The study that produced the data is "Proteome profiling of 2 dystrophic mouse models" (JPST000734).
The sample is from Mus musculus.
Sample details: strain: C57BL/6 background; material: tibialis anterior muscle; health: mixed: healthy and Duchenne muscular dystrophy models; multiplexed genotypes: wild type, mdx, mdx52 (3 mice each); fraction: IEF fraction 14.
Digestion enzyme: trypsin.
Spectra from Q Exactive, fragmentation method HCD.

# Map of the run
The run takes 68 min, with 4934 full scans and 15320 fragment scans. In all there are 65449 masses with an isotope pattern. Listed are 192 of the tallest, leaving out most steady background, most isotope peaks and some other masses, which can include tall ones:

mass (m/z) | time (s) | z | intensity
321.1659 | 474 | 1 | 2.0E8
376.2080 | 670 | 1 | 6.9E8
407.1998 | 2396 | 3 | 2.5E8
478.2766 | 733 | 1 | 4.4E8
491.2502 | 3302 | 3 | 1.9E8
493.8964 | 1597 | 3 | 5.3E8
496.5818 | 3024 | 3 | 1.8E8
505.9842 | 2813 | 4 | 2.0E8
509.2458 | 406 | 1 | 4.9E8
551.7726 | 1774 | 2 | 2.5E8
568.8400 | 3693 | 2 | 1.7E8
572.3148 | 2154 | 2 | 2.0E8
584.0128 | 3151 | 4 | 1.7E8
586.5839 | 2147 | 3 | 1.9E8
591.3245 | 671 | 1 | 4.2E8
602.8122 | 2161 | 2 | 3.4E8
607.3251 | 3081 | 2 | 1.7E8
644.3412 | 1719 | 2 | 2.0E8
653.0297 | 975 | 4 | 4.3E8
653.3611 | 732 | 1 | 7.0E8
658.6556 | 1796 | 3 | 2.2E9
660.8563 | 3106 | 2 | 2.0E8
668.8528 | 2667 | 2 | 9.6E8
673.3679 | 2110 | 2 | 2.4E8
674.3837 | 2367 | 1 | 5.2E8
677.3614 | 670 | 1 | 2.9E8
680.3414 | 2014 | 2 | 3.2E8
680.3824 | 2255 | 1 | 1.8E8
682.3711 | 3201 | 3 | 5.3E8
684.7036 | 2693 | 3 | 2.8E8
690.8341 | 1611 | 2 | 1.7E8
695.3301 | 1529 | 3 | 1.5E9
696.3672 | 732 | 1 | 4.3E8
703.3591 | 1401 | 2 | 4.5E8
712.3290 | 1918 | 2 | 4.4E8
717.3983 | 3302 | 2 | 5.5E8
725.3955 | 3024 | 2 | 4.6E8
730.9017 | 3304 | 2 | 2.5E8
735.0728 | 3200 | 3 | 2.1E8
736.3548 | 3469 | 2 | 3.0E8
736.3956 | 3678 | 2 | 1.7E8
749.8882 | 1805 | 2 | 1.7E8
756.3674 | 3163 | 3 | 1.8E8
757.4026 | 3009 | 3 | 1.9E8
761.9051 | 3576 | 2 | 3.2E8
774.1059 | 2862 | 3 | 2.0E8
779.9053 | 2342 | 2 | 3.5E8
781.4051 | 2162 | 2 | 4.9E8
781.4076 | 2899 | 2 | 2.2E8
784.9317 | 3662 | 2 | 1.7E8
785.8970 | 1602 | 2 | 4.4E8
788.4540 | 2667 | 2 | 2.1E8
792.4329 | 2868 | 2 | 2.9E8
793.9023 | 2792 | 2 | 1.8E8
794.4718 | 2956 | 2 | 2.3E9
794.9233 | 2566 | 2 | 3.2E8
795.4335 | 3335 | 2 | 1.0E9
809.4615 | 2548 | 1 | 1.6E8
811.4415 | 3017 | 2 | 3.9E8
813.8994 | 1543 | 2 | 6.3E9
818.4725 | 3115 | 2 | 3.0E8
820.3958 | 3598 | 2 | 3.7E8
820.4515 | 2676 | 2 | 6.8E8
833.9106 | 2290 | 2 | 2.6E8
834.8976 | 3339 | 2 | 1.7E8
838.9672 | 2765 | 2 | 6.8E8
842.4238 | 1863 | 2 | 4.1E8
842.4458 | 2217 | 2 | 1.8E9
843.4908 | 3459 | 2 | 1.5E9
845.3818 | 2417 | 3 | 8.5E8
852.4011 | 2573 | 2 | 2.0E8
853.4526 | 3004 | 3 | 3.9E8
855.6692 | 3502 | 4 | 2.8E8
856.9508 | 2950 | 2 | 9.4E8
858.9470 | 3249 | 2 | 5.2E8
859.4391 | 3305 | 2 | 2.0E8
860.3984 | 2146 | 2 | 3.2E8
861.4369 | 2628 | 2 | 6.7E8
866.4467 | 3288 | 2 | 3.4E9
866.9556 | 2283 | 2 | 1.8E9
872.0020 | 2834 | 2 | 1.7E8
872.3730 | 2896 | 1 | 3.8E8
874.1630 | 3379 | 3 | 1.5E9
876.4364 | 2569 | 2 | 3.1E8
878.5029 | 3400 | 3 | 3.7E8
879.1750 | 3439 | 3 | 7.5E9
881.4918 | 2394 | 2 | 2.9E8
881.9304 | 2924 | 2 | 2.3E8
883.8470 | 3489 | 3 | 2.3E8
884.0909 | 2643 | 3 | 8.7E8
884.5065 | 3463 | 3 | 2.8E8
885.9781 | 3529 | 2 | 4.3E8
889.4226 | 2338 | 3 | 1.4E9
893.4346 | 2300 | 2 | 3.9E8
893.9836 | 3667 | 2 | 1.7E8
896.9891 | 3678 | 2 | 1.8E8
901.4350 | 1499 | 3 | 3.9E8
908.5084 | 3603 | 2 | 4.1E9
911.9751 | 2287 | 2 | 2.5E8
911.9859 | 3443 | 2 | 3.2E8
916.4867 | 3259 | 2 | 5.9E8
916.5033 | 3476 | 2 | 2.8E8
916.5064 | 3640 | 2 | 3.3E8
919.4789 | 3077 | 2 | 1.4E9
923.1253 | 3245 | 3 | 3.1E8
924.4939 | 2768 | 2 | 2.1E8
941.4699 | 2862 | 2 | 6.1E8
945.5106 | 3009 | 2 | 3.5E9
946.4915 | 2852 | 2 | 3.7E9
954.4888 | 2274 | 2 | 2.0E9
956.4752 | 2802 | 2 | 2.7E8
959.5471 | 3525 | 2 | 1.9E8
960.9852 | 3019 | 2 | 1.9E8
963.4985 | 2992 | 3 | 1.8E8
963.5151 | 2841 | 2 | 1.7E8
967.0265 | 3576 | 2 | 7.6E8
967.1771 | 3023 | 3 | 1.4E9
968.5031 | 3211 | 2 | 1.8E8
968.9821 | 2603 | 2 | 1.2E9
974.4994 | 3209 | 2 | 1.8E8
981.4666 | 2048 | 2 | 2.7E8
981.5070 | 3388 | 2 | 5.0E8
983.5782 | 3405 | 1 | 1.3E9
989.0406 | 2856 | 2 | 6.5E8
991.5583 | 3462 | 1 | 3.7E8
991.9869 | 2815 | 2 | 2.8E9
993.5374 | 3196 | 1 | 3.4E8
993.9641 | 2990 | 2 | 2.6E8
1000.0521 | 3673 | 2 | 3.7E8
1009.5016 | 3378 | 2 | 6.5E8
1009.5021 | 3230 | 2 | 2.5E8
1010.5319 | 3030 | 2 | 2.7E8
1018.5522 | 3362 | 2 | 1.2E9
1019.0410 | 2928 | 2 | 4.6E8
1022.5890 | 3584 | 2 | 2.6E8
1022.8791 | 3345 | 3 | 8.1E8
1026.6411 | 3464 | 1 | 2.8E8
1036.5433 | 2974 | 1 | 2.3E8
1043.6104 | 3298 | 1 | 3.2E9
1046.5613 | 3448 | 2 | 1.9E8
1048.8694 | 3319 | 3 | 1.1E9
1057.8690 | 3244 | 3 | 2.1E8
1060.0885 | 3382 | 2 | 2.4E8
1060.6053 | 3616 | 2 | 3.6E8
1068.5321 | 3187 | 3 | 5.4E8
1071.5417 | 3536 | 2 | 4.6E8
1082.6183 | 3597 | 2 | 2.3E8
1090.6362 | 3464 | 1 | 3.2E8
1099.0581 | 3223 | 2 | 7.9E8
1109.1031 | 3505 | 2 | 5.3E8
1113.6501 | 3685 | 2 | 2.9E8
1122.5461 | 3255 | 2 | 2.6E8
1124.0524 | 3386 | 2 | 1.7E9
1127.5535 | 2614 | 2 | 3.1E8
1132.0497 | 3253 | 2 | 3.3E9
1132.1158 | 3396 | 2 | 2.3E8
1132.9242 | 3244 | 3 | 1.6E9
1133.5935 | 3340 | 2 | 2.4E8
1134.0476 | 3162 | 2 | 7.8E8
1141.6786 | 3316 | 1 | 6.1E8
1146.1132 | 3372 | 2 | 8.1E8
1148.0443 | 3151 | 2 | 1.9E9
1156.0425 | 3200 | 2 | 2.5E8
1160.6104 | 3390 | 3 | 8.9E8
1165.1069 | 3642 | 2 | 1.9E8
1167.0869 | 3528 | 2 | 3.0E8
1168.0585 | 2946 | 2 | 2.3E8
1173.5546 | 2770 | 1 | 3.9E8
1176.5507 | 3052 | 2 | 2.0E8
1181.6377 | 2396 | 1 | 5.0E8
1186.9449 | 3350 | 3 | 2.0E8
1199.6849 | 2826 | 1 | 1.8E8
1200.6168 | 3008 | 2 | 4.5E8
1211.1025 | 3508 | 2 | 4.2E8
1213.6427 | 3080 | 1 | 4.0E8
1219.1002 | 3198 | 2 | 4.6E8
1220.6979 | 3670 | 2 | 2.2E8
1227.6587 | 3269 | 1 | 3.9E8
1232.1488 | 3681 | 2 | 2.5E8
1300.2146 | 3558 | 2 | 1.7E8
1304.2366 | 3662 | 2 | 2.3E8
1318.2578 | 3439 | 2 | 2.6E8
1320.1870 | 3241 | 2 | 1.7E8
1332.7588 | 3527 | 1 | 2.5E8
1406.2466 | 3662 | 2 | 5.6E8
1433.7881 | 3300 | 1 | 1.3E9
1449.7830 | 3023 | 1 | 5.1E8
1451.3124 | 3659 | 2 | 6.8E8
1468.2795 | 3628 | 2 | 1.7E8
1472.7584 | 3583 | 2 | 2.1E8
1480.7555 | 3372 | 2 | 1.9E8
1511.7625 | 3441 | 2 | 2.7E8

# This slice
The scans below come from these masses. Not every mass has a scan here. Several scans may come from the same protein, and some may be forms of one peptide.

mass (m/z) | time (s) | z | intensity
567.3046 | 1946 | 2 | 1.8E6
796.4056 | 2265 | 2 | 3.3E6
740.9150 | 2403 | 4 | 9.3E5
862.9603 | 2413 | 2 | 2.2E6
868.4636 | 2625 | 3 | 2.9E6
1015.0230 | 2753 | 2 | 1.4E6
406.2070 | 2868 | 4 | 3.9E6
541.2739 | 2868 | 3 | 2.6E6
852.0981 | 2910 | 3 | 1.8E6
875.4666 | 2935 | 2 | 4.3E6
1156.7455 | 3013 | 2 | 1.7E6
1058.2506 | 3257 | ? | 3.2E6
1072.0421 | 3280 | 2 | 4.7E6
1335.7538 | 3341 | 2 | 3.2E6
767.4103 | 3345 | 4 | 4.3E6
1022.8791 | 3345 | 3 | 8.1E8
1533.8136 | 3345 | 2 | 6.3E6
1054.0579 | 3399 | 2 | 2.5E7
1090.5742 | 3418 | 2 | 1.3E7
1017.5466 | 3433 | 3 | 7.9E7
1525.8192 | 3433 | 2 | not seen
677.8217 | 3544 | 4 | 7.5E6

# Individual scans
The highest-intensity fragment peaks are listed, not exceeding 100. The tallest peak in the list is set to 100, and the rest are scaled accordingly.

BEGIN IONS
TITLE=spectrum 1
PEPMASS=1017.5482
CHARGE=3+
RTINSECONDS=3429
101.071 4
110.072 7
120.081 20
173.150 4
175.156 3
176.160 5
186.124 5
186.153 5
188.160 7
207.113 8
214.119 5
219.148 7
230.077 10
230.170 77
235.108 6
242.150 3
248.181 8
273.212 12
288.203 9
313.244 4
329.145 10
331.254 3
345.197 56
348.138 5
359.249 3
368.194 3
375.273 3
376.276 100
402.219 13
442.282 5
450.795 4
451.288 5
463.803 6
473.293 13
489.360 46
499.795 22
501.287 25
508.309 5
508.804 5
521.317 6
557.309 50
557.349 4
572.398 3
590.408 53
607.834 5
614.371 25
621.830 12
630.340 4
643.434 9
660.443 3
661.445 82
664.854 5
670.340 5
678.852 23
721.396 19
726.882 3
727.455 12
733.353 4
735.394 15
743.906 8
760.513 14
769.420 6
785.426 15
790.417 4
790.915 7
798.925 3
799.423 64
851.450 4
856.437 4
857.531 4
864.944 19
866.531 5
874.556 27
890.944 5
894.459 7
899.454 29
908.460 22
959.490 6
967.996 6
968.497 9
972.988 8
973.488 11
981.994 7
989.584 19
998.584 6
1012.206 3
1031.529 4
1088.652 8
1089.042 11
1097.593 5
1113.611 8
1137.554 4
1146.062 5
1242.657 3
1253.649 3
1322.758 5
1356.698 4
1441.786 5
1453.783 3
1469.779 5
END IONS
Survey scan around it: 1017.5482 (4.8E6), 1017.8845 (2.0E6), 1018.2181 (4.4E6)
Peptide call: [TMT6plex]-DGVLLRDDENLQMSFVDNVATLK[TMT6plex] (firm)
Annotation:
- y1, 376.276
- y2, 489.360
- y3, 590.408
- y4, 661.445
- y5, 760.513
- y6, 874.556
- y7, 989.584
- y8, 1088.652
- y10, 1322.758
- y11, 1453.783
- b1, 345.197
- b2, 402.219
- b3, 501.287
- b4, 614.371
- b5, 727.455
- b6²⁺, 442.282
- b7, 998.584
- b7²⁺, 499.795
- b8, 1113.611
- b8²⁺, 557.309
- b9, 1242.657
- b9²⁺, 621.830
- b10, 1356.698
- b10²⁺, 678.852
- b11, 1469.779
- b11²⁺, 735.394
- b12²⁺, 799.423
- b13²⁺, 864.944
- b14²⁺, 908.460
- b15²⁺, 981.994
- b16²⁺, 1031.529
- b17²⁺, 1089.042
- b18²⁺, 1146.062
- y1-NH3, 359.249
- y3-H2O, 572.398
- y4-H2O, 643.434
- y6-NH3, 857.531
- b6-NH3, 866.531
- b10-NH3²⁺, 670.340
- b11-NH3²⁺, 726.882
- b12-H2O²⁺, 790.417
- b12-NH3²⁺, 790.915
- b13-NH3²⁺, 856.437
- b14-H2O²⁺, 899.454
- b15-H2O²⁺, 972.988
- b15-NH3²⁺, 973.488
- b18-NH3²⁺, 1137.554
- a3, 473.293
- a11, 1441.786
- internal NV-CO, 186.124
- internal SF-CO, 207.113
- internal NV, 214.119
- internal DN, 230.077
- internal SF, 235.108
- internal LQ, 242.150
- internal VDN, 329.145
- immonium Q, 101.071
- immonium F, 120.081
- intact tag, 230.170

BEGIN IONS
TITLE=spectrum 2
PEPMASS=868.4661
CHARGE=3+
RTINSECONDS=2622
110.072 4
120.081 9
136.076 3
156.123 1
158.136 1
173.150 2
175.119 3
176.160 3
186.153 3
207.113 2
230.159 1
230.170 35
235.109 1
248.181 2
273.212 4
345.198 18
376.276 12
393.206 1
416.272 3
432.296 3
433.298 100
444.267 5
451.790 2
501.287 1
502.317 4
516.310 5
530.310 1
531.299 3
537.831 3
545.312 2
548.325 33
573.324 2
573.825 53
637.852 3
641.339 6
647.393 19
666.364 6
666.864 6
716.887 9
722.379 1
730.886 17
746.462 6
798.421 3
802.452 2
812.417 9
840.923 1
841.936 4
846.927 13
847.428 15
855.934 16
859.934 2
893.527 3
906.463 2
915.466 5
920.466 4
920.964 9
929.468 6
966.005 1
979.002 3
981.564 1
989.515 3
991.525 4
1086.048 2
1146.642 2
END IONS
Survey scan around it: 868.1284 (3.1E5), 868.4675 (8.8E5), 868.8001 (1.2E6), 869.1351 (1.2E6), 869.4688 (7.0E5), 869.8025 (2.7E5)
Peptide call: [TMT6plex]-DVTK[TMT6plex]EDQGEYSFVVDGK[TMT6plex] (firm)
Annotation:
- y1, 376.276
- y2, 433.298
- y3, 548.325
- y4, 647.393
- y5, 746.462
- y6, 893.527
- b1, 345.198
- b2, 444.267
- b3, 545.312
- b4²⁺, 451.790
- b5²⁺, 516.310
- b6, 1146.642
- b6²⁺, 573.825
- b7²⁺, 637.852
- b8²⁺, 666.364
- b9²⁺, 730.886
- b10²⁺, 812.417
- b11²⁺, 855.934
- b12²⁺, 929.468
- b13²⁺, 979.002
- b15²⁺, 1086.048
- y3-H2O, 530.310
- y3-NH3, 531.299
- b9-NH3²⁺, 722.379
- b11-H2O²⁺, 846.927
- b11-NH3²⁺, 847.428
- b12-H2O²⁺, 920.466
- a2, 416.272
- internal SF-CO, 207.113
- internal SF, 235.109
- immonium F, 120.081
- immonium Y, 136.076
- intact tag, 230.170
- b8²⁺ iso1, 666.864

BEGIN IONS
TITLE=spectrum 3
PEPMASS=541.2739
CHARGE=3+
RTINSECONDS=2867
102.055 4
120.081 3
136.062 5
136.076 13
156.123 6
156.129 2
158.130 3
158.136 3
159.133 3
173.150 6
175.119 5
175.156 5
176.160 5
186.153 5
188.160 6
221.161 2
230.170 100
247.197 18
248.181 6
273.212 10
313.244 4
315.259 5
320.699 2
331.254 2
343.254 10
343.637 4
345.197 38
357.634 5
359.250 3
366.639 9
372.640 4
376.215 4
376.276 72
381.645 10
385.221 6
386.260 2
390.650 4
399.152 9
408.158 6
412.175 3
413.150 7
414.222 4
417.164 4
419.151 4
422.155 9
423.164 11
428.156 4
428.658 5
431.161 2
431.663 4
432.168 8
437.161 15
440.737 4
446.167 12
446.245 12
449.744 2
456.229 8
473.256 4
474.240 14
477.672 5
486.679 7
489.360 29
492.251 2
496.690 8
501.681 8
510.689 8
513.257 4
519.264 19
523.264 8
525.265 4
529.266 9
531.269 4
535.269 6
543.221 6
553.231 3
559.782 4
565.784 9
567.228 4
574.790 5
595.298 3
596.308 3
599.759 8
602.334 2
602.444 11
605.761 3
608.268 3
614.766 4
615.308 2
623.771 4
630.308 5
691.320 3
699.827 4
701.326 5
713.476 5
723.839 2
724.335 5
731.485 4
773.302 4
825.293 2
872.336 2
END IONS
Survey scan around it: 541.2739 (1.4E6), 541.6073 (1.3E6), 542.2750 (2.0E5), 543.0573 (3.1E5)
Peptide call: [TMT6plex]-DESYEELLK[TMT6plex] plus a calcium ion in place of two protons (+37.947 Da), site not determined (good)
Annotation:
- y1, 376.276
- y2, 489.360
- y3, 602.444
- y4, 731.485
- y5²⁺, 449.744
- y6²⁺, 531.269
- y7²⁺, 574.790
- b1, 345.197
- b2, 474.240
- b4, 724.335
- y1-NH3, 359.250
- y4-H2O, 713.476
- y5-H2O²⁺, 440.737
- y7-H2O²⁺, 565.784
- y8-H2O²⁺, 630.308
- b2-H2O, 456.229
- a2, 446.245
- parent-H2O³⁺, 535.269
- immonium E, 102.055
- immonium Y, 136.076
- intact tag, 230.170

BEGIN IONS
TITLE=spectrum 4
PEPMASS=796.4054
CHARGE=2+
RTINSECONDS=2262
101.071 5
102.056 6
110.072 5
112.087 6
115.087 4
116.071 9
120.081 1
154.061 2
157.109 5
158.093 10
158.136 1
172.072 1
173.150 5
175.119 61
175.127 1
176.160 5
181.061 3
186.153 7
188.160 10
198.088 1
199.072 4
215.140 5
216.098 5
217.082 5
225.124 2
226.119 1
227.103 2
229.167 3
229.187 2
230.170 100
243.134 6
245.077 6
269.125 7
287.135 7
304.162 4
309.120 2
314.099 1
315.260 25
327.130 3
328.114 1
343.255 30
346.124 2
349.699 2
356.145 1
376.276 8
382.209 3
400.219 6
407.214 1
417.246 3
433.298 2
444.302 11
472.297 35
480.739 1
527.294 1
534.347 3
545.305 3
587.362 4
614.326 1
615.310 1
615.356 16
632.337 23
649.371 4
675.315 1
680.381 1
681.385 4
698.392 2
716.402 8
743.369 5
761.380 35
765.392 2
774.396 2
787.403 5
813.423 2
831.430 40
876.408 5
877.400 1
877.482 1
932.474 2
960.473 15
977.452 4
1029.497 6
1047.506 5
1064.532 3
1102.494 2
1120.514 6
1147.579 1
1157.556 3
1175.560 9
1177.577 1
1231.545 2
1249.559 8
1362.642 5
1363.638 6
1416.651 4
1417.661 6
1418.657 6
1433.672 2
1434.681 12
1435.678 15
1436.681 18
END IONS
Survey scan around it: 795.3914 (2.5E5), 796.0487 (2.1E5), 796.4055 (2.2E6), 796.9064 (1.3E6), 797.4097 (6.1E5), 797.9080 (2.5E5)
Peptide call: [TMT6plex]-LEE[Methyl]TDESQLER (good)
Annotation:
- y1, 175.119
- y2, 304.162
- y3, 417.246
- y4, 545.305
- y5, 632.337
- y6, 761.380
- y7, 876.408
- y8, 977.452
- y9, 1120.514
- y10, 1249.559
- b1, 343.255
- b2, 472.297
- b3, 615.356
- b4, 716.402
- b5, 831.430
- b6, 960.473
- b7, 1047.506
- b8, 1175.560
- y1-H2O, 157.109
- y1-NH3, 158.093
- y2-NH3, 287.135
- y3-NH3, 400.219
- y4-H2O, 527.294
- y5-H2O, 614.326
- y5-NH3, 615.310
- y6-H2O, 743.369
- y9-H2O, 1102.494
- y10-H2O, 1231.545
- b4-H2O, 698.392
- b5-H2O, 813.423
- b7-H2O, 1029.497
- b8-H2O, 1157.556
- a1, 315.260
- a2, 444.302
- a3, 587.362
- a6, 932.474
- parent-H2O²⁺, 787.403
- internal SQ-H2O, 198.088
- internal TD-H2O, 199.072
- internal LE-CO, 215.140
- internal SQ, 216.098
- internal TD, 217.082
- internal LE-H2O, 225.124
- internal LE, 243.134
- internal DE, 245.077
- internal TDE-H2O, 328.114
- internal TDE, 346.124
- immonium Q, 101.071
- immonium E, 102.056
- immonium R-NH3, 112.087
- intact tag, 230.170

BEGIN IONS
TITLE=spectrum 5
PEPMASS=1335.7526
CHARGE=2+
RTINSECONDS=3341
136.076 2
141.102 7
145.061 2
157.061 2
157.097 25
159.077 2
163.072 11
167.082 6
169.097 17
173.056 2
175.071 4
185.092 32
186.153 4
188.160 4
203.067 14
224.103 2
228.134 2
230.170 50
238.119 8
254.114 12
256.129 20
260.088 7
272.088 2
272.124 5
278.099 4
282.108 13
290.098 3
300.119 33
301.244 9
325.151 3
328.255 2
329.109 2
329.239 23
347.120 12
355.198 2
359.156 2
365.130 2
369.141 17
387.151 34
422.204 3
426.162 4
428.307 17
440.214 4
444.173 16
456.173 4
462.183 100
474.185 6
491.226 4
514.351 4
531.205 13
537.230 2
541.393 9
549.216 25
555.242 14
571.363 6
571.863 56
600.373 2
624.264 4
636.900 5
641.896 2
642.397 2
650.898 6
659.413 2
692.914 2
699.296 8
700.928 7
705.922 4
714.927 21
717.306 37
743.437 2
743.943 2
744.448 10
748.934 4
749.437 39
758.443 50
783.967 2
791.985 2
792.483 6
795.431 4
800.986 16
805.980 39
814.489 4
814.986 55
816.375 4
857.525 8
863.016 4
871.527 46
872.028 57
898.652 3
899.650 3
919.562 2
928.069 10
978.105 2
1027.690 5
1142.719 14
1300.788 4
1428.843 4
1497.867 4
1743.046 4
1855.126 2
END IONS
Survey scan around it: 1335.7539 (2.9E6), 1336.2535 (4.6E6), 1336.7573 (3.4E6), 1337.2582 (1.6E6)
Peptide call: [TMT6plex]-VVIK[TMT6plex]EDGTQSLIIVPASPSDSG (firm)
Annotation:
- y2, 163.072
- y3, 278.099
- y4, 365.130
- y5, 462.183
- y6, 549.216
- y8, 717.306
- y9, 816.375
- b1, 329.239
- b2, 428.307
- b3, 541.393
- b4, 898.652
- b5, 1027.690
- b6, 1142.719
- b8, 1300.788
- b9, 1428.843
- b11²⁺, 814.986
- b12²⁺, 871.527
- b13, 1855.126
- b13²⁺, 928.069
- y2-H2O, 145.061
- y3-H2O, 260.088
- y4-H2O, 347.120
- y5-H2O, 444.173
- y6-H2O, 531.205
- y8-H2O, 699.296
- b10-H2O, 1497.867
- b11-H2O²⁺, 805.980
- b12-NH3²⁺, 863.016
- b13-NH3²⁺, 919.562
- a1, 301.244
- internal PA-CO, 141.102
- internal SP-CO, 157.097
- internal GT, 159.077
- internal SP-H2O, 167.082
- internal PA, 169.097
- internal DG, 173.056
- internal SD-CO, 175.071
- internal SP, 185.092
- internal SD, 203.067
- internal PAS-H2O, 238.119
- internal SPS-H2O, 254.114
- internal PAS, 256.129
- internal SDS-H2O, 272.088
- internal SPS, 272.124
- internal PSD-H2O, 282.108
- internal SDS, 290.098
- internal PSD, 300.119
- internal VPAS, 355.198
- internal SPSD, 387.151
- internal PASPS, 440.214
- internal PASPSD, 555.242
- intact tag, 230.170
- b12²⁺ iso1, 872.028
- b4 iso1, 899.650

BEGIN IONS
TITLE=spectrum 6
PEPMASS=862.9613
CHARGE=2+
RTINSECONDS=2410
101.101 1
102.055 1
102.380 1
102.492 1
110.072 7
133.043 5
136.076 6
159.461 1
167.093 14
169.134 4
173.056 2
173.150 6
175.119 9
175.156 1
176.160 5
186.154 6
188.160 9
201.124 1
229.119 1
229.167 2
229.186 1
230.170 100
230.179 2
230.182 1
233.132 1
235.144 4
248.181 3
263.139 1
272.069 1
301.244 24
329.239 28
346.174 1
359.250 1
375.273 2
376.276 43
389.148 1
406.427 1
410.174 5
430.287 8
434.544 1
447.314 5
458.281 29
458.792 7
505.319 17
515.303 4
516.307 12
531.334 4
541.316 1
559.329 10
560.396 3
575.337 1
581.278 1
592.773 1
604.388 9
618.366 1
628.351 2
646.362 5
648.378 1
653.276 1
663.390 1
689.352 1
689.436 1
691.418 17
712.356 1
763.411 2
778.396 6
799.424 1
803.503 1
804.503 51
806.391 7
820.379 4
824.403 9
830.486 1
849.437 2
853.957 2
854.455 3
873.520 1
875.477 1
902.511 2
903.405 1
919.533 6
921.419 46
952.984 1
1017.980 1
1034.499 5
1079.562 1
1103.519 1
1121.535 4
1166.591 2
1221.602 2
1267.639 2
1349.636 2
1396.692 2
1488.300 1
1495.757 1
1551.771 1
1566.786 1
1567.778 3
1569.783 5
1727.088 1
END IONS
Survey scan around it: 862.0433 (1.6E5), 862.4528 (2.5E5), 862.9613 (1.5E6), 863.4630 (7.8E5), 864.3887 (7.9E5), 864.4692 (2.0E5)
Peptide call: [TMT6plex]-VETSC[Carbamidomethyl]N[Deamidated]LSVEK[TMT6plex] (firm)
Annotation:
- y1, 376.276
- y2, 505.319
- y3, 604.388
- y4, 691.418
- y5, 804.503
- y6, 919.533
- y7, 1079.562
- y8, 1166.591
- y9, 1267.639
- y10, 1396.692
- b1, 329.239
- b2, 458.281
- b3, 559.329
- b4, 646.362
- b5, 806.391
- b6, 921.419
- b7, 1034.499
- b8, 1121.535
- b10, 1349.636
- y1-NH3, 359.250
- y6-NH3, 902.511
- b3-H2O, 541.316
- b4-H2O, 628.351
- b6-H2O, 903.405
- b8-H2O, 1103.519
- a1, 301.244
- a2, 430.287
- a3, 531.334
- a4, 618.366
- a5, 778.396
- parent-H2O²⁺, 853.957
- parent-NH3²⁺, 854.455
- internal LS, 201.124
- internal N[Deamidated]L, 229.119
- internal C[Carbamidomethyl]N[Deamidated]L, 389.148
- immonium E, 102.055
- immonium C(cam), 133.043
- intact tag, 230.170

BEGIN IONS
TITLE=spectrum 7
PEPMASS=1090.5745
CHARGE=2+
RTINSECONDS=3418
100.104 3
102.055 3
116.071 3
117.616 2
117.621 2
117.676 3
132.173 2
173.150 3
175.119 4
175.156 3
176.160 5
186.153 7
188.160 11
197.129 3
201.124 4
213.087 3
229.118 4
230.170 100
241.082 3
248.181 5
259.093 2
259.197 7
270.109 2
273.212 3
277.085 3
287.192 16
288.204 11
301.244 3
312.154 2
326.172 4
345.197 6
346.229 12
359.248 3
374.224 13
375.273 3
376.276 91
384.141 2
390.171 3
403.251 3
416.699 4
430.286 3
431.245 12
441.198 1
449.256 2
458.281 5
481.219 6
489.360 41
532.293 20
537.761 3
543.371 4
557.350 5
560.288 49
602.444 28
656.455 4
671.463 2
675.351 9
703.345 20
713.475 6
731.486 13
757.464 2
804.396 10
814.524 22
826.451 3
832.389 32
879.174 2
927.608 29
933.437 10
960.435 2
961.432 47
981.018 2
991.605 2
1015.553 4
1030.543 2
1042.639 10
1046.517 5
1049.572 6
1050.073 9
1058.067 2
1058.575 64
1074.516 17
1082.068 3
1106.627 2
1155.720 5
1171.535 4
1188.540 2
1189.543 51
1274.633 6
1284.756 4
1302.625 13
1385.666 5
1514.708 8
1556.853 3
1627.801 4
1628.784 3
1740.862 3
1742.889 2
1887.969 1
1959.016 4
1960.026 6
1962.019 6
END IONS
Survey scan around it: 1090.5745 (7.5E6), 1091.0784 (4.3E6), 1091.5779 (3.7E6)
Peptide call: [TMT6plex]-GSGEE[Methyl]EEIDIM[Oxidation]ELLK[TMT6plex] (good)
Annotation:
- y1, 376.276
- y2, 489.360
- y3, 602.444
- y4, 731.486
- y6, 991.605
- y7, 1106.627
- b1, 287.192
- b2, 374.224
- b3, 431.245
- b4, 560.288
- b5, 703.345
- b6, 832.389
- b7, 961.432
- b8, 1074.516
- b9, 1189.543
- b10, 1302.625
- y1-NH3, 359.248
- y4-H2O, 713.475
- y5-CH4SO, 814.524
- y6-CH4SO, 927.608
- y7-CH4SO, 1042.639
- y8-CH4SO, 1155.720
- y9-CH4SO, 1284.756
- y11-CH4SO, 1556.853
- b9-H2O, 1171.535
- b11-CH4SO, 1385.666
- b12-CH4SO, 1514.708
- b13-CH4SO, 1627.801
- a1, 259.197
- a2, 346.229
- a3, 403.251
- a4, 532.293
- a5, 675.351
- a6, 804.396
- a7, 933.437
- a8, 1046.517
- a10, 1274.633
- parent-CH4SO²⁺, 1058.575
- parent-NH3²⁺, 1082.068
- internal ID-CO, 201.124
- internal ID, 229.118
- internal EE-H2O, 241.082
- internal EE, 259.093
- internal M[Oxidation]E, 277.085
- internal IM[Oxidation]E, 390.171
- immonium E, 102.055
- intact tag, 230.170

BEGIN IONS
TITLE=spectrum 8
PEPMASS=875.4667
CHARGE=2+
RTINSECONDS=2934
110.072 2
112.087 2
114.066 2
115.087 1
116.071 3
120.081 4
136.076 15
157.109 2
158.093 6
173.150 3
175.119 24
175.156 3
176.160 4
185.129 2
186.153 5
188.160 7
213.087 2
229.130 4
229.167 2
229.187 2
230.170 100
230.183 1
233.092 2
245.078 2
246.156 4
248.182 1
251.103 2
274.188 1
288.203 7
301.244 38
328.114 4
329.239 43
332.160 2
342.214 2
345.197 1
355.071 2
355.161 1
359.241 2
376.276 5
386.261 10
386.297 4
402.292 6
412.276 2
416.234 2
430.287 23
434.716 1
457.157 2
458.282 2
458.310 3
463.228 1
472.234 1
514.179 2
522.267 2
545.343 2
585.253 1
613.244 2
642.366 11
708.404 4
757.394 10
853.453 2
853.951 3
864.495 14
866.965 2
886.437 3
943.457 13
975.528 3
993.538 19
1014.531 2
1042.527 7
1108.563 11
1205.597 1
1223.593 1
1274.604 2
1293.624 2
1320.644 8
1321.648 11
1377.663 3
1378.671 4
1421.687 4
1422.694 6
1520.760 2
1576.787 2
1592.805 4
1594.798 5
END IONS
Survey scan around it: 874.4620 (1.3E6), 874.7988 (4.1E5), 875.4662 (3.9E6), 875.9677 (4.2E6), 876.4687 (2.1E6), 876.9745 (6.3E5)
Peptide call: [TMT6plex]-VTPDDEGVYSVIAR (firm)
Annotation:
- y1, 175.119
- y2, 246.156
- y3, 359.241
- y4, 458.310
- y5, 545.343
- y6, 708.404
- y8, 864.495
- y9, 993.538
- y10, 1108.563
- y11, 1223.593
- y12, 1320.644
- y13, 1421.687
- b1, 329.239
- b2, 430.287
- b4, 642.366
- b5, 757.394
- b6, 886.437
- b7, 943.457
- b8, 1042.527
- b9, 1205.597
- y1-H2O, 157.109
- y1-NH3, 158.093
- y2-NH3, 229.130
- y3-NH3, 342.214
- y9-H2O, 975.528
- b2-H2O, 412.276
- b10-H2O, 1274.604
- a1, 301.244
- a2, 402.292
- a8, 1014.531
- internal IA, 185.129
- internal PD, 213.087
- internal YS-H2O, 233.092
- internal DE, 245.078
- internal YS, 251.103
- internal PDD, 328.114
- internal PDDE, 457.157
- internal PDDEG, 514.179
- internal PDDEGV, 613.244
- immonium R-NH3, 112.087
- immonium Y, 136.076
- intact tag, 230.170
- y12 iso1, 1321.648
- y13 iso1, 1422.694

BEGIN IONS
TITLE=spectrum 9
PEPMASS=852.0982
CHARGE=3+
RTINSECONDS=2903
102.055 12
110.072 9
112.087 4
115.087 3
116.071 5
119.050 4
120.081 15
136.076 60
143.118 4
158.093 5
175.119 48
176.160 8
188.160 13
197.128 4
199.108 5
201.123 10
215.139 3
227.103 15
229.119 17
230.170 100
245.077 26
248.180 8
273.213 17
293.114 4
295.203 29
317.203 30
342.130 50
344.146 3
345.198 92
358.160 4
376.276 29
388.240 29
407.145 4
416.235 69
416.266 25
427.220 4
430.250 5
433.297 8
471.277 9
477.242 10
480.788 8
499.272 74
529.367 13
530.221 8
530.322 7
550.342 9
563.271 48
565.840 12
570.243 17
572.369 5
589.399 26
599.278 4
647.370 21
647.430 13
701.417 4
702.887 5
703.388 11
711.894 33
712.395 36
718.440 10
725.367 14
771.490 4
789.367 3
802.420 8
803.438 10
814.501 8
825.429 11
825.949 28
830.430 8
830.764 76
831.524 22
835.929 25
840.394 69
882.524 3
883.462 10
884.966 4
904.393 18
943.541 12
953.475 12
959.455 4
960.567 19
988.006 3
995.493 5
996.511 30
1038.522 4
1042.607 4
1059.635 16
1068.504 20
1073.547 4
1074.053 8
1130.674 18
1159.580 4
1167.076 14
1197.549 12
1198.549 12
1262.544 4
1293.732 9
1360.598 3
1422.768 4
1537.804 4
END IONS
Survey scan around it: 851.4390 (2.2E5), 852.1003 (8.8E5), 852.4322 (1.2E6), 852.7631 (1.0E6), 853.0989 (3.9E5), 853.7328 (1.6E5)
Peptide call: [TMT6plex]-N[Deamidated]AM[Oxidation]PEDIDEYAVEIEGK[TMT6plex]R (firm)
Annotation:
- y1, 175.119
- y3, 589.399
- y3²⁺, 295.203
- y4, 718.440
- y5, 831.524
- y5²⁺, 416.266
- y6, 960.567
- y6²⁺, 480.788
- y7, 1059.635
- y7²⁺, 530.322
- y8, 1130.674
- y8²⁺, 565.840
- y9, 1293.732
- y9²⁺, 647.370
- y10, 1422.768
- y10²⁺, 711.894
- y11, 1537.804
- y12²⁺, 825.949
- y13²⁺, 883.462
- y15²⁺, 996.511
- b1, 345.198
- b2, 416.235
- b3, 563.271
- b5, 789.367
- b6, 904.393
- y1-NH3, 158.093
- y3-NH3, 572.369
- y4-NH3, 701.417
- y5-NH3, 814.501
- y6-NH3, 943.541
- y7-NH3, 1042.607
- y10-H2O²⁺, 702.887
- y15-NH3²⁺, 988.006
- b3-CH4SO, 499.272
- b5-CH4SO, 725.367
- b6-CH4SO, 840.394
- b7-CH4SO, 953.475
- b8-CH4SO, 1068.504
- b9-CH4SO, 1197.549
- a1, 317.203
- a2, 388.240
- parent-CH4SO³⁺, 830.764
- internal PE-CO, 199.108
- internal DI-CO, 201.123
- internal PE, 227.103
- internal DI, 229.119
- internal ED, 245.077
- internal EY, 293.114
- internal PED, 342.130
- internal DID, 344.146
- internal EDI, 358.160
- internal PEDID, 570.243
- immonium E, 102.055
- immonium R-NH3, 112.087
- immonium Y, 136.076
- intact tag, 230.170
- y10²⁺ iso1, 712.395
- b9-CH4SO iso1, 1198.549

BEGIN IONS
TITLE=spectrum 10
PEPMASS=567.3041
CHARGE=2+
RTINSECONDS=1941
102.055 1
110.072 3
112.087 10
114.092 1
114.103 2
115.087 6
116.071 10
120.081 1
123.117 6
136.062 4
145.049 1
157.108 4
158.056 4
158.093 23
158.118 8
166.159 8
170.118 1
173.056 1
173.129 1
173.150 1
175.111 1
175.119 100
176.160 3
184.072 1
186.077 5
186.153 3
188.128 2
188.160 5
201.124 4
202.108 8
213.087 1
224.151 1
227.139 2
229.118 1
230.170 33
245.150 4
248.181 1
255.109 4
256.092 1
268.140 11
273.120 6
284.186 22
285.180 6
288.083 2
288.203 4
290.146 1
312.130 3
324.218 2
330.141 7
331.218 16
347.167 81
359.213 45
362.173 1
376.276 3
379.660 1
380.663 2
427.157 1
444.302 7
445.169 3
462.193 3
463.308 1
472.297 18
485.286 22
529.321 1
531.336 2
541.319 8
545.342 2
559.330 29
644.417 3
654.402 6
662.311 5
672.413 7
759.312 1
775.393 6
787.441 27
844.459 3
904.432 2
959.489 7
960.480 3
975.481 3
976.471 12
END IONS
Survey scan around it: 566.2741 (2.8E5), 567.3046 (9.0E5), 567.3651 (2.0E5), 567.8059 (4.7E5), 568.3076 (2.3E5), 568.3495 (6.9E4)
Peptide call: [TMT6plex]-EISIDGDR (firm)
Annotation:
- y1, 175.119
- y2, 290.146
- y3, 347.167
- y4, 462.193
- y6, 662.311
- y7, 775.393
- b1, 359.213
- b2, 472.297
- b3, 559.330
- b4, 672.413
- b5, 787.441
- b6, 844.459
- b7, 959.489
- y1-H2O, 157.108
- y1-NH3, 158.093
- y2-NH3, 273.120
- y3-NH3, 330.141
- y4-NH3, 445.169
- b3-H2O, 541.319
- b4-H2O, 654.402
- a1, 331.218
- a2, 444.302
- a3, 531.336
- a4, 644.417
- internal DG, 173.056
- internal IS-CO, 173.129
- internal IS, 201.124
- internal ID, 229.118
- internal DGD, 288.083
- immonium E, 102.055
- immonium R-NH3, 112.087
- intact tag, 230.170

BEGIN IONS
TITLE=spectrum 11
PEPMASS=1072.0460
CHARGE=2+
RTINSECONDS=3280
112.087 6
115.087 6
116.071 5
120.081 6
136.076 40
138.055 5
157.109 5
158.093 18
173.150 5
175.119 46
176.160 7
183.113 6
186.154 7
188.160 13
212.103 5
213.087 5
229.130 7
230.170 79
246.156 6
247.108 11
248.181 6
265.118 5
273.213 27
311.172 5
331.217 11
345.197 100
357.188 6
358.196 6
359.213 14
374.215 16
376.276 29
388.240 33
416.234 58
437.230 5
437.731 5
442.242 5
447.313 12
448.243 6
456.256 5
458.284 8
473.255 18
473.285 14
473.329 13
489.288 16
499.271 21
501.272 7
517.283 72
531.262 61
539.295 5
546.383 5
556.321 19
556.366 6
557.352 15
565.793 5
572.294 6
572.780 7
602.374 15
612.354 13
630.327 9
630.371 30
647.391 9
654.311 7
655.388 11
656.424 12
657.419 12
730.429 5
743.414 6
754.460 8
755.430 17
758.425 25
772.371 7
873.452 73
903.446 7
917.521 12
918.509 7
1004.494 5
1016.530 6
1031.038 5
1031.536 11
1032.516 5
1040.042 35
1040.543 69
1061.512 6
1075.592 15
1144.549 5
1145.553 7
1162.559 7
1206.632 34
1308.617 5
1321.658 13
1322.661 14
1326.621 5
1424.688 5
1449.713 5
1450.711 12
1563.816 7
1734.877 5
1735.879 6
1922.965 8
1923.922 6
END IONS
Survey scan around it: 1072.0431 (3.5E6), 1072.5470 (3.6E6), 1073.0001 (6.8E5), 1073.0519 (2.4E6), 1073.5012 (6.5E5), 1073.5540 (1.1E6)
Peptide call: [TMT6plex]-DATLQDMGTYVVM[Oxidation]VGAAR (firm)
Annotation:
- y1, 175.119
- y2, 246.156
- y4, 374.215
- y5, 473.285
- b1, 345.197
- b2, 416.234
- b3, 517.283
- b4, 630.371
- b5, 758.425
- b6, 873.452
- b7, 1004.494
- b8, 1061.512
- b9, 1162.559
- b11, 1424.688
- y1-H2O, 157.109
- y1-NH3, 158.093
- y2-NH3, 229.130
- y4-NH3, 357.188
- y5-NH3, 456.256
- y6-CH4SO, 556.321
- y7-CH4SO, 655.388
- y8-CH4SO, 754.460
- y9-CH4SO, 917.521
- y11-CH4SO, 1075.592
- y12-CH4SO, 1206.632
- y13-CH4SO, 1321.658
- y14-CH4SO, 1449.713
- y17-CH4SO, 1734.877
- b3-H2O, 499.271
- b4-H2O, 612.354
- b9-H2O, 1144.549
- a2, 388.240
- a3, 489.288
- a4, 602.374
- a5, 730.429
- parent-CH4SO²⁺, 1040.042
- internal TY-H2O, 247.108
- internal TY, 265.118
- immonium R-NH3, 112.087
- immonium Y, 136.076
- intact tag, 230.170
- parent-CH4SO²⁺ iso1, 1040.543
- b9-H2O iso1, 1145.553
- y13-CH4SO iso1, 1322.661
- y17-CH4SO iso1, 1735.879
Likely co-fragmented peptide: [TMT6plex]-EGDVLC[Carbamidomethyl]IYEAEM[Oxidation]QWR, 2+, precursor 1072.50. Ions: b3 531.262, b4 630.327, b5 743.414, b6 903.446, b7 1016.530

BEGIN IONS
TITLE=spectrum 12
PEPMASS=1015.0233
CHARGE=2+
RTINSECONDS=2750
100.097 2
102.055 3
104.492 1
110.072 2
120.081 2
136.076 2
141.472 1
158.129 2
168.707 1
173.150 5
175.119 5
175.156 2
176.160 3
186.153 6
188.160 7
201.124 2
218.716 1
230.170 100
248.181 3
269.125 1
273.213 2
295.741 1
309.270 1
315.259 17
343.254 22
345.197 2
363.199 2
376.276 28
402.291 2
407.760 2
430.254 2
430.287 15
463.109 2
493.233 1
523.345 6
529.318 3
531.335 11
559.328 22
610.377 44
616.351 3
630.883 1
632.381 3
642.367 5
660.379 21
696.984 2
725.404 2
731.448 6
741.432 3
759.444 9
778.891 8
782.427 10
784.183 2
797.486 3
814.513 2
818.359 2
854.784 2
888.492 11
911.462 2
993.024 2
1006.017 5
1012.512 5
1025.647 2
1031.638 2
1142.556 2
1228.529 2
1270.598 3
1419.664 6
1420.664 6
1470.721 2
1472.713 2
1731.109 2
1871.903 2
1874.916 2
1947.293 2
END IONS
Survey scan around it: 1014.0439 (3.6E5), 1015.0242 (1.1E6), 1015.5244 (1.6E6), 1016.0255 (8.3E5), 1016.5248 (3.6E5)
Peptide call: [TMT6plex]-LSETVEETEGN[Deamidated]SFK[TMT6plex] (firm)
Annotation:
- y1, 376.276
- y2, 523.345
- y3, 610.377
- y4, 725.404
- y5, 782.427
- y6, 911.462
- y7, 1012.512
- y9, 1270.598
- y11, 1470.721
- b1, 343.254
- b2, 430.287
- b3, 559.328
- b4, 660.379
- b5, 759.444
- b6, 888.492
- b11, 1419.664
- b4-H2O, 642.367
- b5-H2O, 741.432
- a1, 315.259
- a2, 402.291
- a3, 531.335
- a4, 632.381
- a5, 731.448
- parent-H2O²⁺, 1006.017
- internal TV, 201.124
- immonium E, 102.055
- immonium F, 120.081
- intact tag, 230.170
- b11 iso1, 1420.664

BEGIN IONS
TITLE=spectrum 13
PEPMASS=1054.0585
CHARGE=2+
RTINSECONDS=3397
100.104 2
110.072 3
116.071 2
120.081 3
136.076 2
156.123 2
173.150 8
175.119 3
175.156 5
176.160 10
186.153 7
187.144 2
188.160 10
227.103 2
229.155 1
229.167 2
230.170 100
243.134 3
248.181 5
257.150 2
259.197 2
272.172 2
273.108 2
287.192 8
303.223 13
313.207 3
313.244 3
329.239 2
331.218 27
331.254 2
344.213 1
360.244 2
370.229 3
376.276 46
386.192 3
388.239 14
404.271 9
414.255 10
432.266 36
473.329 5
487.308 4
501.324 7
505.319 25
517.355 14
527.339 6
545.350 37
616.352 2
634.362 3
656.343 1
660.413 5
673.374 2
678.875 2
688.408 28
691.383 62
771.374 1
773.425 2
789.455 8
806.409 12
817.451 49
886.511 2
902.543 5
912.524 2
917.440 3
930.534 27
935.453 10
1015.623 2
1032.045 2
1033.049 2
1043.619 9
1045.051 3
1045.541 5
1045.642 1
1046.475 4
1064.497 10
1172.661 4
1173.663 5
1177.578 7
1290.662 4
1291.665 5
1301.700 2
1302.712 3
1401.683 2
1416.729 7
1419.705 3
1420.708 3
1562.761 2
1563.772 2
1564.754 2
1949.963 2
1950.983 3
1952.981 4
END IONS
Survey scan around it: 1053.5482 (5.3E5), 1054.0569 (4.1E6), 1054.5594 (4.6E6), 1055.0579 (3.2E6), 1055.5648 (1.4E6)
Peptide call: [TMT6plex]-TTLE[Methyl]ELLEEDGEEK[TMT6plex] (good)
Annotation:
- y1, 376.276
- y2, 505.319
- y3, 634.362
- y4, 691.383
- y5, 806.409
- y6, 935.453
- y7, 1064.497
- y8, 1177.578
- y9, 1290.662
- y10, 1419.705
- y11, 1562.761
- b1, 331.218
- b2, 432.266
- b3, 545.350
- b4, 688.408
- b5, 817.451
- b6, 930.534
- b7, 1043.619
- b8, 1172.661
- b9, 1301.700
- b10, 1416.729
- y2-H2O, 487.308
- y3-H2O, 616.352
- y4-H2O, 673.374
- y6-H2O, 917.440
- y7-H2O, 1046.475
- y10-H2O, 1401.683
- b2-H2O, 414.255
- b3-H2O, 527.339
- b6-H2O, 912.524
- a1, 303.223
- a2, 404.271
- a3, 517.355
- a4, 660.413
- a5, 789.455
- a6, 902.543
- a7, 1015.623
- parent-H2O²⁺, 1045.051
- parent-NH3²⁺, 1045.541
- internal LE[Methyl]-CO, 229.155
- internal EL, 243.134
- internal LE[Methyl], 257.150
- internal E[Methyl]E, 273.108
- internal LE[Methyl]E, 386.192
- intact tag, 230.170
- b8 iso1, 1173.663
- y9 iso1, 1291.665
- b9 iso1, 1302.712
- y10 iso1, 1420.708
- y11 iso1, 1563.772

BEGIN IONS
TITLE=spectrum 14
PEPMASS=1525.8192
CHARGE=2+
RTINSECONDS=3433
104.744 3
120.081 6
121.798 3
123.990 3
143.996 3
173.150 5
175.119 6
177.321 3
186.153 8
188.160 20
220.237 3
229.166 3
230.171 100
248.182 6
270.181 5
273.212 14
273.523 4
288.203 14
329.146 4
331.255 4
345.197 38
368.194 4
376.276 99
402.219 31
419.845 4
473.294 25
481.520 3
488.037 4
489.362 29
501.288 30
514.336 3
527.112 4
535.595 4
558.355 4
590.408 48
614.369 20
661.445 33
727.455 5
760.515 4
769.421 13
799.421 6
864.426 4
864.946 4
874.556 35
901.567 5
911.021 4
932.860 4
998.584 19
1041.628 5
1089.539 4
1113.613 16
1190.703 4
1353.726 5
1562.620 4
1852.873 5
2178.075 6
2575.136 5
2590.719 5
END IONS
The same neutral mass as scan 1, at another charge and at about the same time. Recurring here: that scan's b12²⁺, b13²⁺, y1, y2, y3, y4, y5 and y6.
Peptide call: [TMT6plex]-DGVLLRDDENLQMSFVDNVATLK[TMT6plex] (firm)
Annotation:
- y1, 376.276
- y2, 489.362
- y3, 590.408
- y4, 661.445
- y5, 760.515
- y6, 874.556
- y22²⁺, 1353.726
- b1, 345.197
- b2, 402.219
- b3, 501.288
- b4, 614.369
- b5, 727.455
- b7, 998.584
- b8, 1113.613
- b12²⁺, 799.421
- b13²⁺, 864.946
- a3, 473.294
- internal GVL, 270.181
- internal VDN, 329.146
- immonium F, 120.081
- intact tag, 230.171

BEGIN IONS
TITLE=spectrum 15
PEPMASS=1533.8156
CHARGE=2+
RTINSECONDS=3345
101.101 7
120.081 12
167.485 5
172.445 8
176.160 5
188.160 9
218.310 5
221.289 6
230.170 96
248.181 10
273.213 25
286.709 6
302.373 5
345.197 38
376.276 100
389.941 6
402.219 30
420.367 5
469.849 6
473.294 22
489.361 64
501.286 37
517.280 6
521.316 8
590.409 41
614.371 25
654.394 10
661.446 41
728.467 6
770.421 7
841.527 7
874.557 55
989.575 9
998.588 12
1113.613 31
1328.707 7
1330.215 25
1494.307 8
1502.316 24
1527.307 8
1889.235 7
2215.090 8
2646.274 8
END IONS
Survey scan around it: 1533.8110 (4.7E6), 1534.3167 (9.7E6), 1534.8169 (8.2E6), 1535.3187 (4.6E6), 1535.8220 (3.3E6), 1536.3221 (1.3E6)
Relative to scan 14, the neutral mass is about 15.99 Da heavier. The peaks in common include that scan's b4, b7, b8, y1, y2, y3, y4 and y6.
Peptide call: [TMT6plex]-DGVLLRDDENLQM[Oxidation]SFVDNVATLK[TMT6plex] (firm)
Annotation:
- y1, 376.276
- y2, 489.361
- y3, 590.409
- y4, 661.446
- y6, 874.557
- y7, 989.575
- b1, 345.197
- b2, 402.219
- b3, 501.286
- b4, 614.371
- b7, 998.588
- b8, 1113.613
- a3, 473.294
- immonium F, 120.081
- intact tag, 230.170

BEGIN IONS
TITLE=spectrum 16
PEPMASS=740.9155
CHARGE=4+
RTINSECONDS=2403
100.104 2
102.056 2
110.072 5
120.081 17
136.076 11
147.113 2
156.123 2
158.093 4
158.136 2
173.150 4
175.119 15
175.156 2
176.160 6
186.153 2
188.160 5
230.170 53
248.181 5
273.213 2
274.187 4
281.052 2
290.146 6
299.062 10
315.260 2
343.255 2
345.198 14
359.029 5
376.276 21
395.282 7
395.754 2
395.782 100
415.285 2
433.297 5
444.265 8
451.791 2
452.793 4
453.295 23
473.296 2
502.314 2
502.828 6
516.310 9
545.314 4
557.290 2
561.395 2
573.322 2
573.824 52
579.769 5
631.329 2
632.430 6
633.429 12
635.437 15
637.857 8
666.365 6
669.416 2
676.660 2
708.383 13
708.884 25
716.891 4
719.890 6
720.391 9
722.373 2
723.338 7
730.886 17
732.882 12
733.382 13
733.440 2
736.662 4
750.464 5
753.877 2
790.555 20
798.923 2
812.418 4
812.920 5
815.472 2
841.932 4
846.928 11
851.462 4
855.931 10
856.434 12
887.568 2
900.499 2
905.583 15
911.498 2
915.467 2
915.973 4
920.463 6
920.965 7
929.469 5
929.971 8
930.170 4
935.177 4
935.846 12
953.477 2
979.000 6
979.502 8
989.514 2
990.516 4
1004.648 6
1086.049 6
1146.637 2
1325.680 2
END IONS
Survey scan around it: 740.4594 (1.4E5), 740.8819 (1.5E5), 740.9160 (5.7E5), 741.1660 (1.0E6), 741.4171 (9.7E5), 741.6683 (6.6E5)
Relative to scan 2, the neutral mass is about 357.26 Da heavier. The peaks in common include that scan's b8²⁺, b9²⁺, b10²⁺, b11²⁺, b12²⁺, b13²⁺, b15²⁺ and y1. Shifted by that mass: scan 2's y2 to 790.555 (y3 here), y3 to 905.583 (y4 here), y4 to 1004.648 (y5 here).
Peptide call: [TMT6plex]-DVTK[TMT6plex]EDQGEYSFVVDGK[TMT6plex]K[TMT6plex] (firm)
Annotation:
- y1, 376.276
- y3, 790.555
- y3²⁺, 395.782
- y4, 905.583
- y4²⁺, 453.295
- y5, 1004.648
- y5²⁺, 502.828
- y8²⁺, 669.416
- y10²⁺, 815.472
- b1, 345.198
- b2, 444.265
- b3, 545.314
- b4²⁺, 451.791
- b5²⁺, 516.310
- b6, 1146.637
- b6²⁺, 573.824
- b7²⁺, 637.857
- b8²⁺, 666.365
- b9²⁺, 730.886
- b10²⁺, 812.418
- b11²⁺, 855.931
- b12²⁺, 929.469
- b13²⁺, 979.000
- b15²⁺, 1086.049
- y4-H2O, 887.568
- b9-NH3²⁺, 722.373
- b11-H2O²⁺, 846.928
- b12-H2O²⁺, 920.463
- parent-NH3⁴⁺, 736.662
- internal GK[TMT6plex], 415.285
- immonium E, 102.056
- immonium F, 120.081
- immonium Y, 136.076
- intact tag, 230.170
- b10²⁺ iso1, 812.920
- b11²⁺ iso1, 856.434
- b12-H2O²⁺ iso1, 920.965
- b12²⁺ iso1, 929.971
- b13²⁺ iso1, 979.502

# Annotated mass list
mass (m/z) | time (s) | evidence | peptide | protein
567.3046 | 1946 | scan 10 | [TMT6plex]-EISIDGDR | Ttn
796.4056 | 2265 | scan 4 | [TMT6plex]-LEE[Methyl]TDESQLER | Ttn
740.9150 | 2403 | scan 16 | [TMT6plex]-DVTK[TMT6plex]EDQGEYSFVVDGK[TMT6plex]K[TMT6plex] | Ttn
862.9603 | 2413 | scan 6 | [TMT6plex]-VETSC[Carbamidomethyl]N[Deamidated]LSVEK[TMT6plex] | Ttn
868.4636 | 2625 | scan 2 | [TMT6plex]-DVTK[TMT6plex]EDQGEYSFVVDGK[TMT6plex] | Ttn
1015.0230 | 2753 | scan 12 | [TMT6plex]-LSETVEETEGN[Deamidated]SFK[TMT6plex] | Ttn
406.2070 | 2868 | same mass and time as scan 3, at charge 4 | [TMT6plex]-DESYEELLK[TMT6plex] with a calcium ion in place of two protons (+37.947 Da) (unlocalised) | Ttn
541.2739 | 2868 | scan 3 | [TMT6plex]-DESYEELLK[TMT6plex] with a calcium ion in place of two protons (+37.947 Da); the site is not settled | Ttn
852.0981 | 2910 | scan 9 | [TMT6plex]-N[Deamidated]AM[Oxidation]PEDIDEYAVEIEGK[TMT6plex]R | Ttn
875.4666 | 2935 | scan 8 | [TMT6plex]-VTPDDEGVYSVIAR | Ttn
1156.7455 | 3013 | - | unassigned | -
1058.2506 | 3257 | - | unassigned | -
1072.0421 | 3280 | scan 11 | [TMT6plex]-DATLQDMGTYVVM[Oxidation]VGAAR | Ttn
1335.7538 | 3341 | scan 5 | [TMT6plex]-VVIK[TMT6plex]EDGTQSLIIVPASPSDSG | Ttn
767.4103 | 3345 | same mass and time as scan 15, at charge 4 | [TMT6plex]-DGVLLRDDENLQM[Oxidation]SFVDNVATLK[TMT6plex] | Ttn
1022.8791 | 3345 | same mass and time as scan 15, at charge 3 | [TMT6plex]-DGVLLRDDENLQM[Oxidation]SFVDNVATLK[TMT6plex] | Ttn
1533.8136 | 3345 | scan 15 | [TMT6plex]-DGVLLRDDENLQM[Oxidation]SFVDNVATLK[TMT6plex] | Ttn
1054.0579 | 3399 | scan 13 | [TMT6plex]-TTLE[Methyl]ELLEEDGEEK[TMT6plex] | Ttn
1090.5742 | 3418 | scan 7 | [TMT6plex]-GSGEE[Methyl]EEIDIM[Oxidation]ELLK[TMT6plex] | Ttn
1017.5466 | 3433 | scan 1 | [TMT6plex]-DGVLLRDDENLQMSFVDNVATLK[TMT6plex] | Ttn
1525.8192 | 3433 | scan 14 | [TMT6plex]-DGVLLRDDENLQMSFVDNVATLK[TMT6plex] | Ttn
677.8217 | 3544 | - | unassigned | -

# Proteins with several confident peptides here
- Scans 1, 2, 3, 4, 5, 6, 7, 8, 9, 10, 11, 12, 13, 14, 15 and 16: 14 peptides of Titin (Ttn, A2ASS6). These scans cover residues 1267-1280, 1449-1459, 1511-1532, 2030-2038, 2333-2350, 2528-2538, 7099-7121, 9143-9156, 9458-9472, 9592-9599, 9783-9796, 13157-13174 and 14401-14418 of its 35213 residues.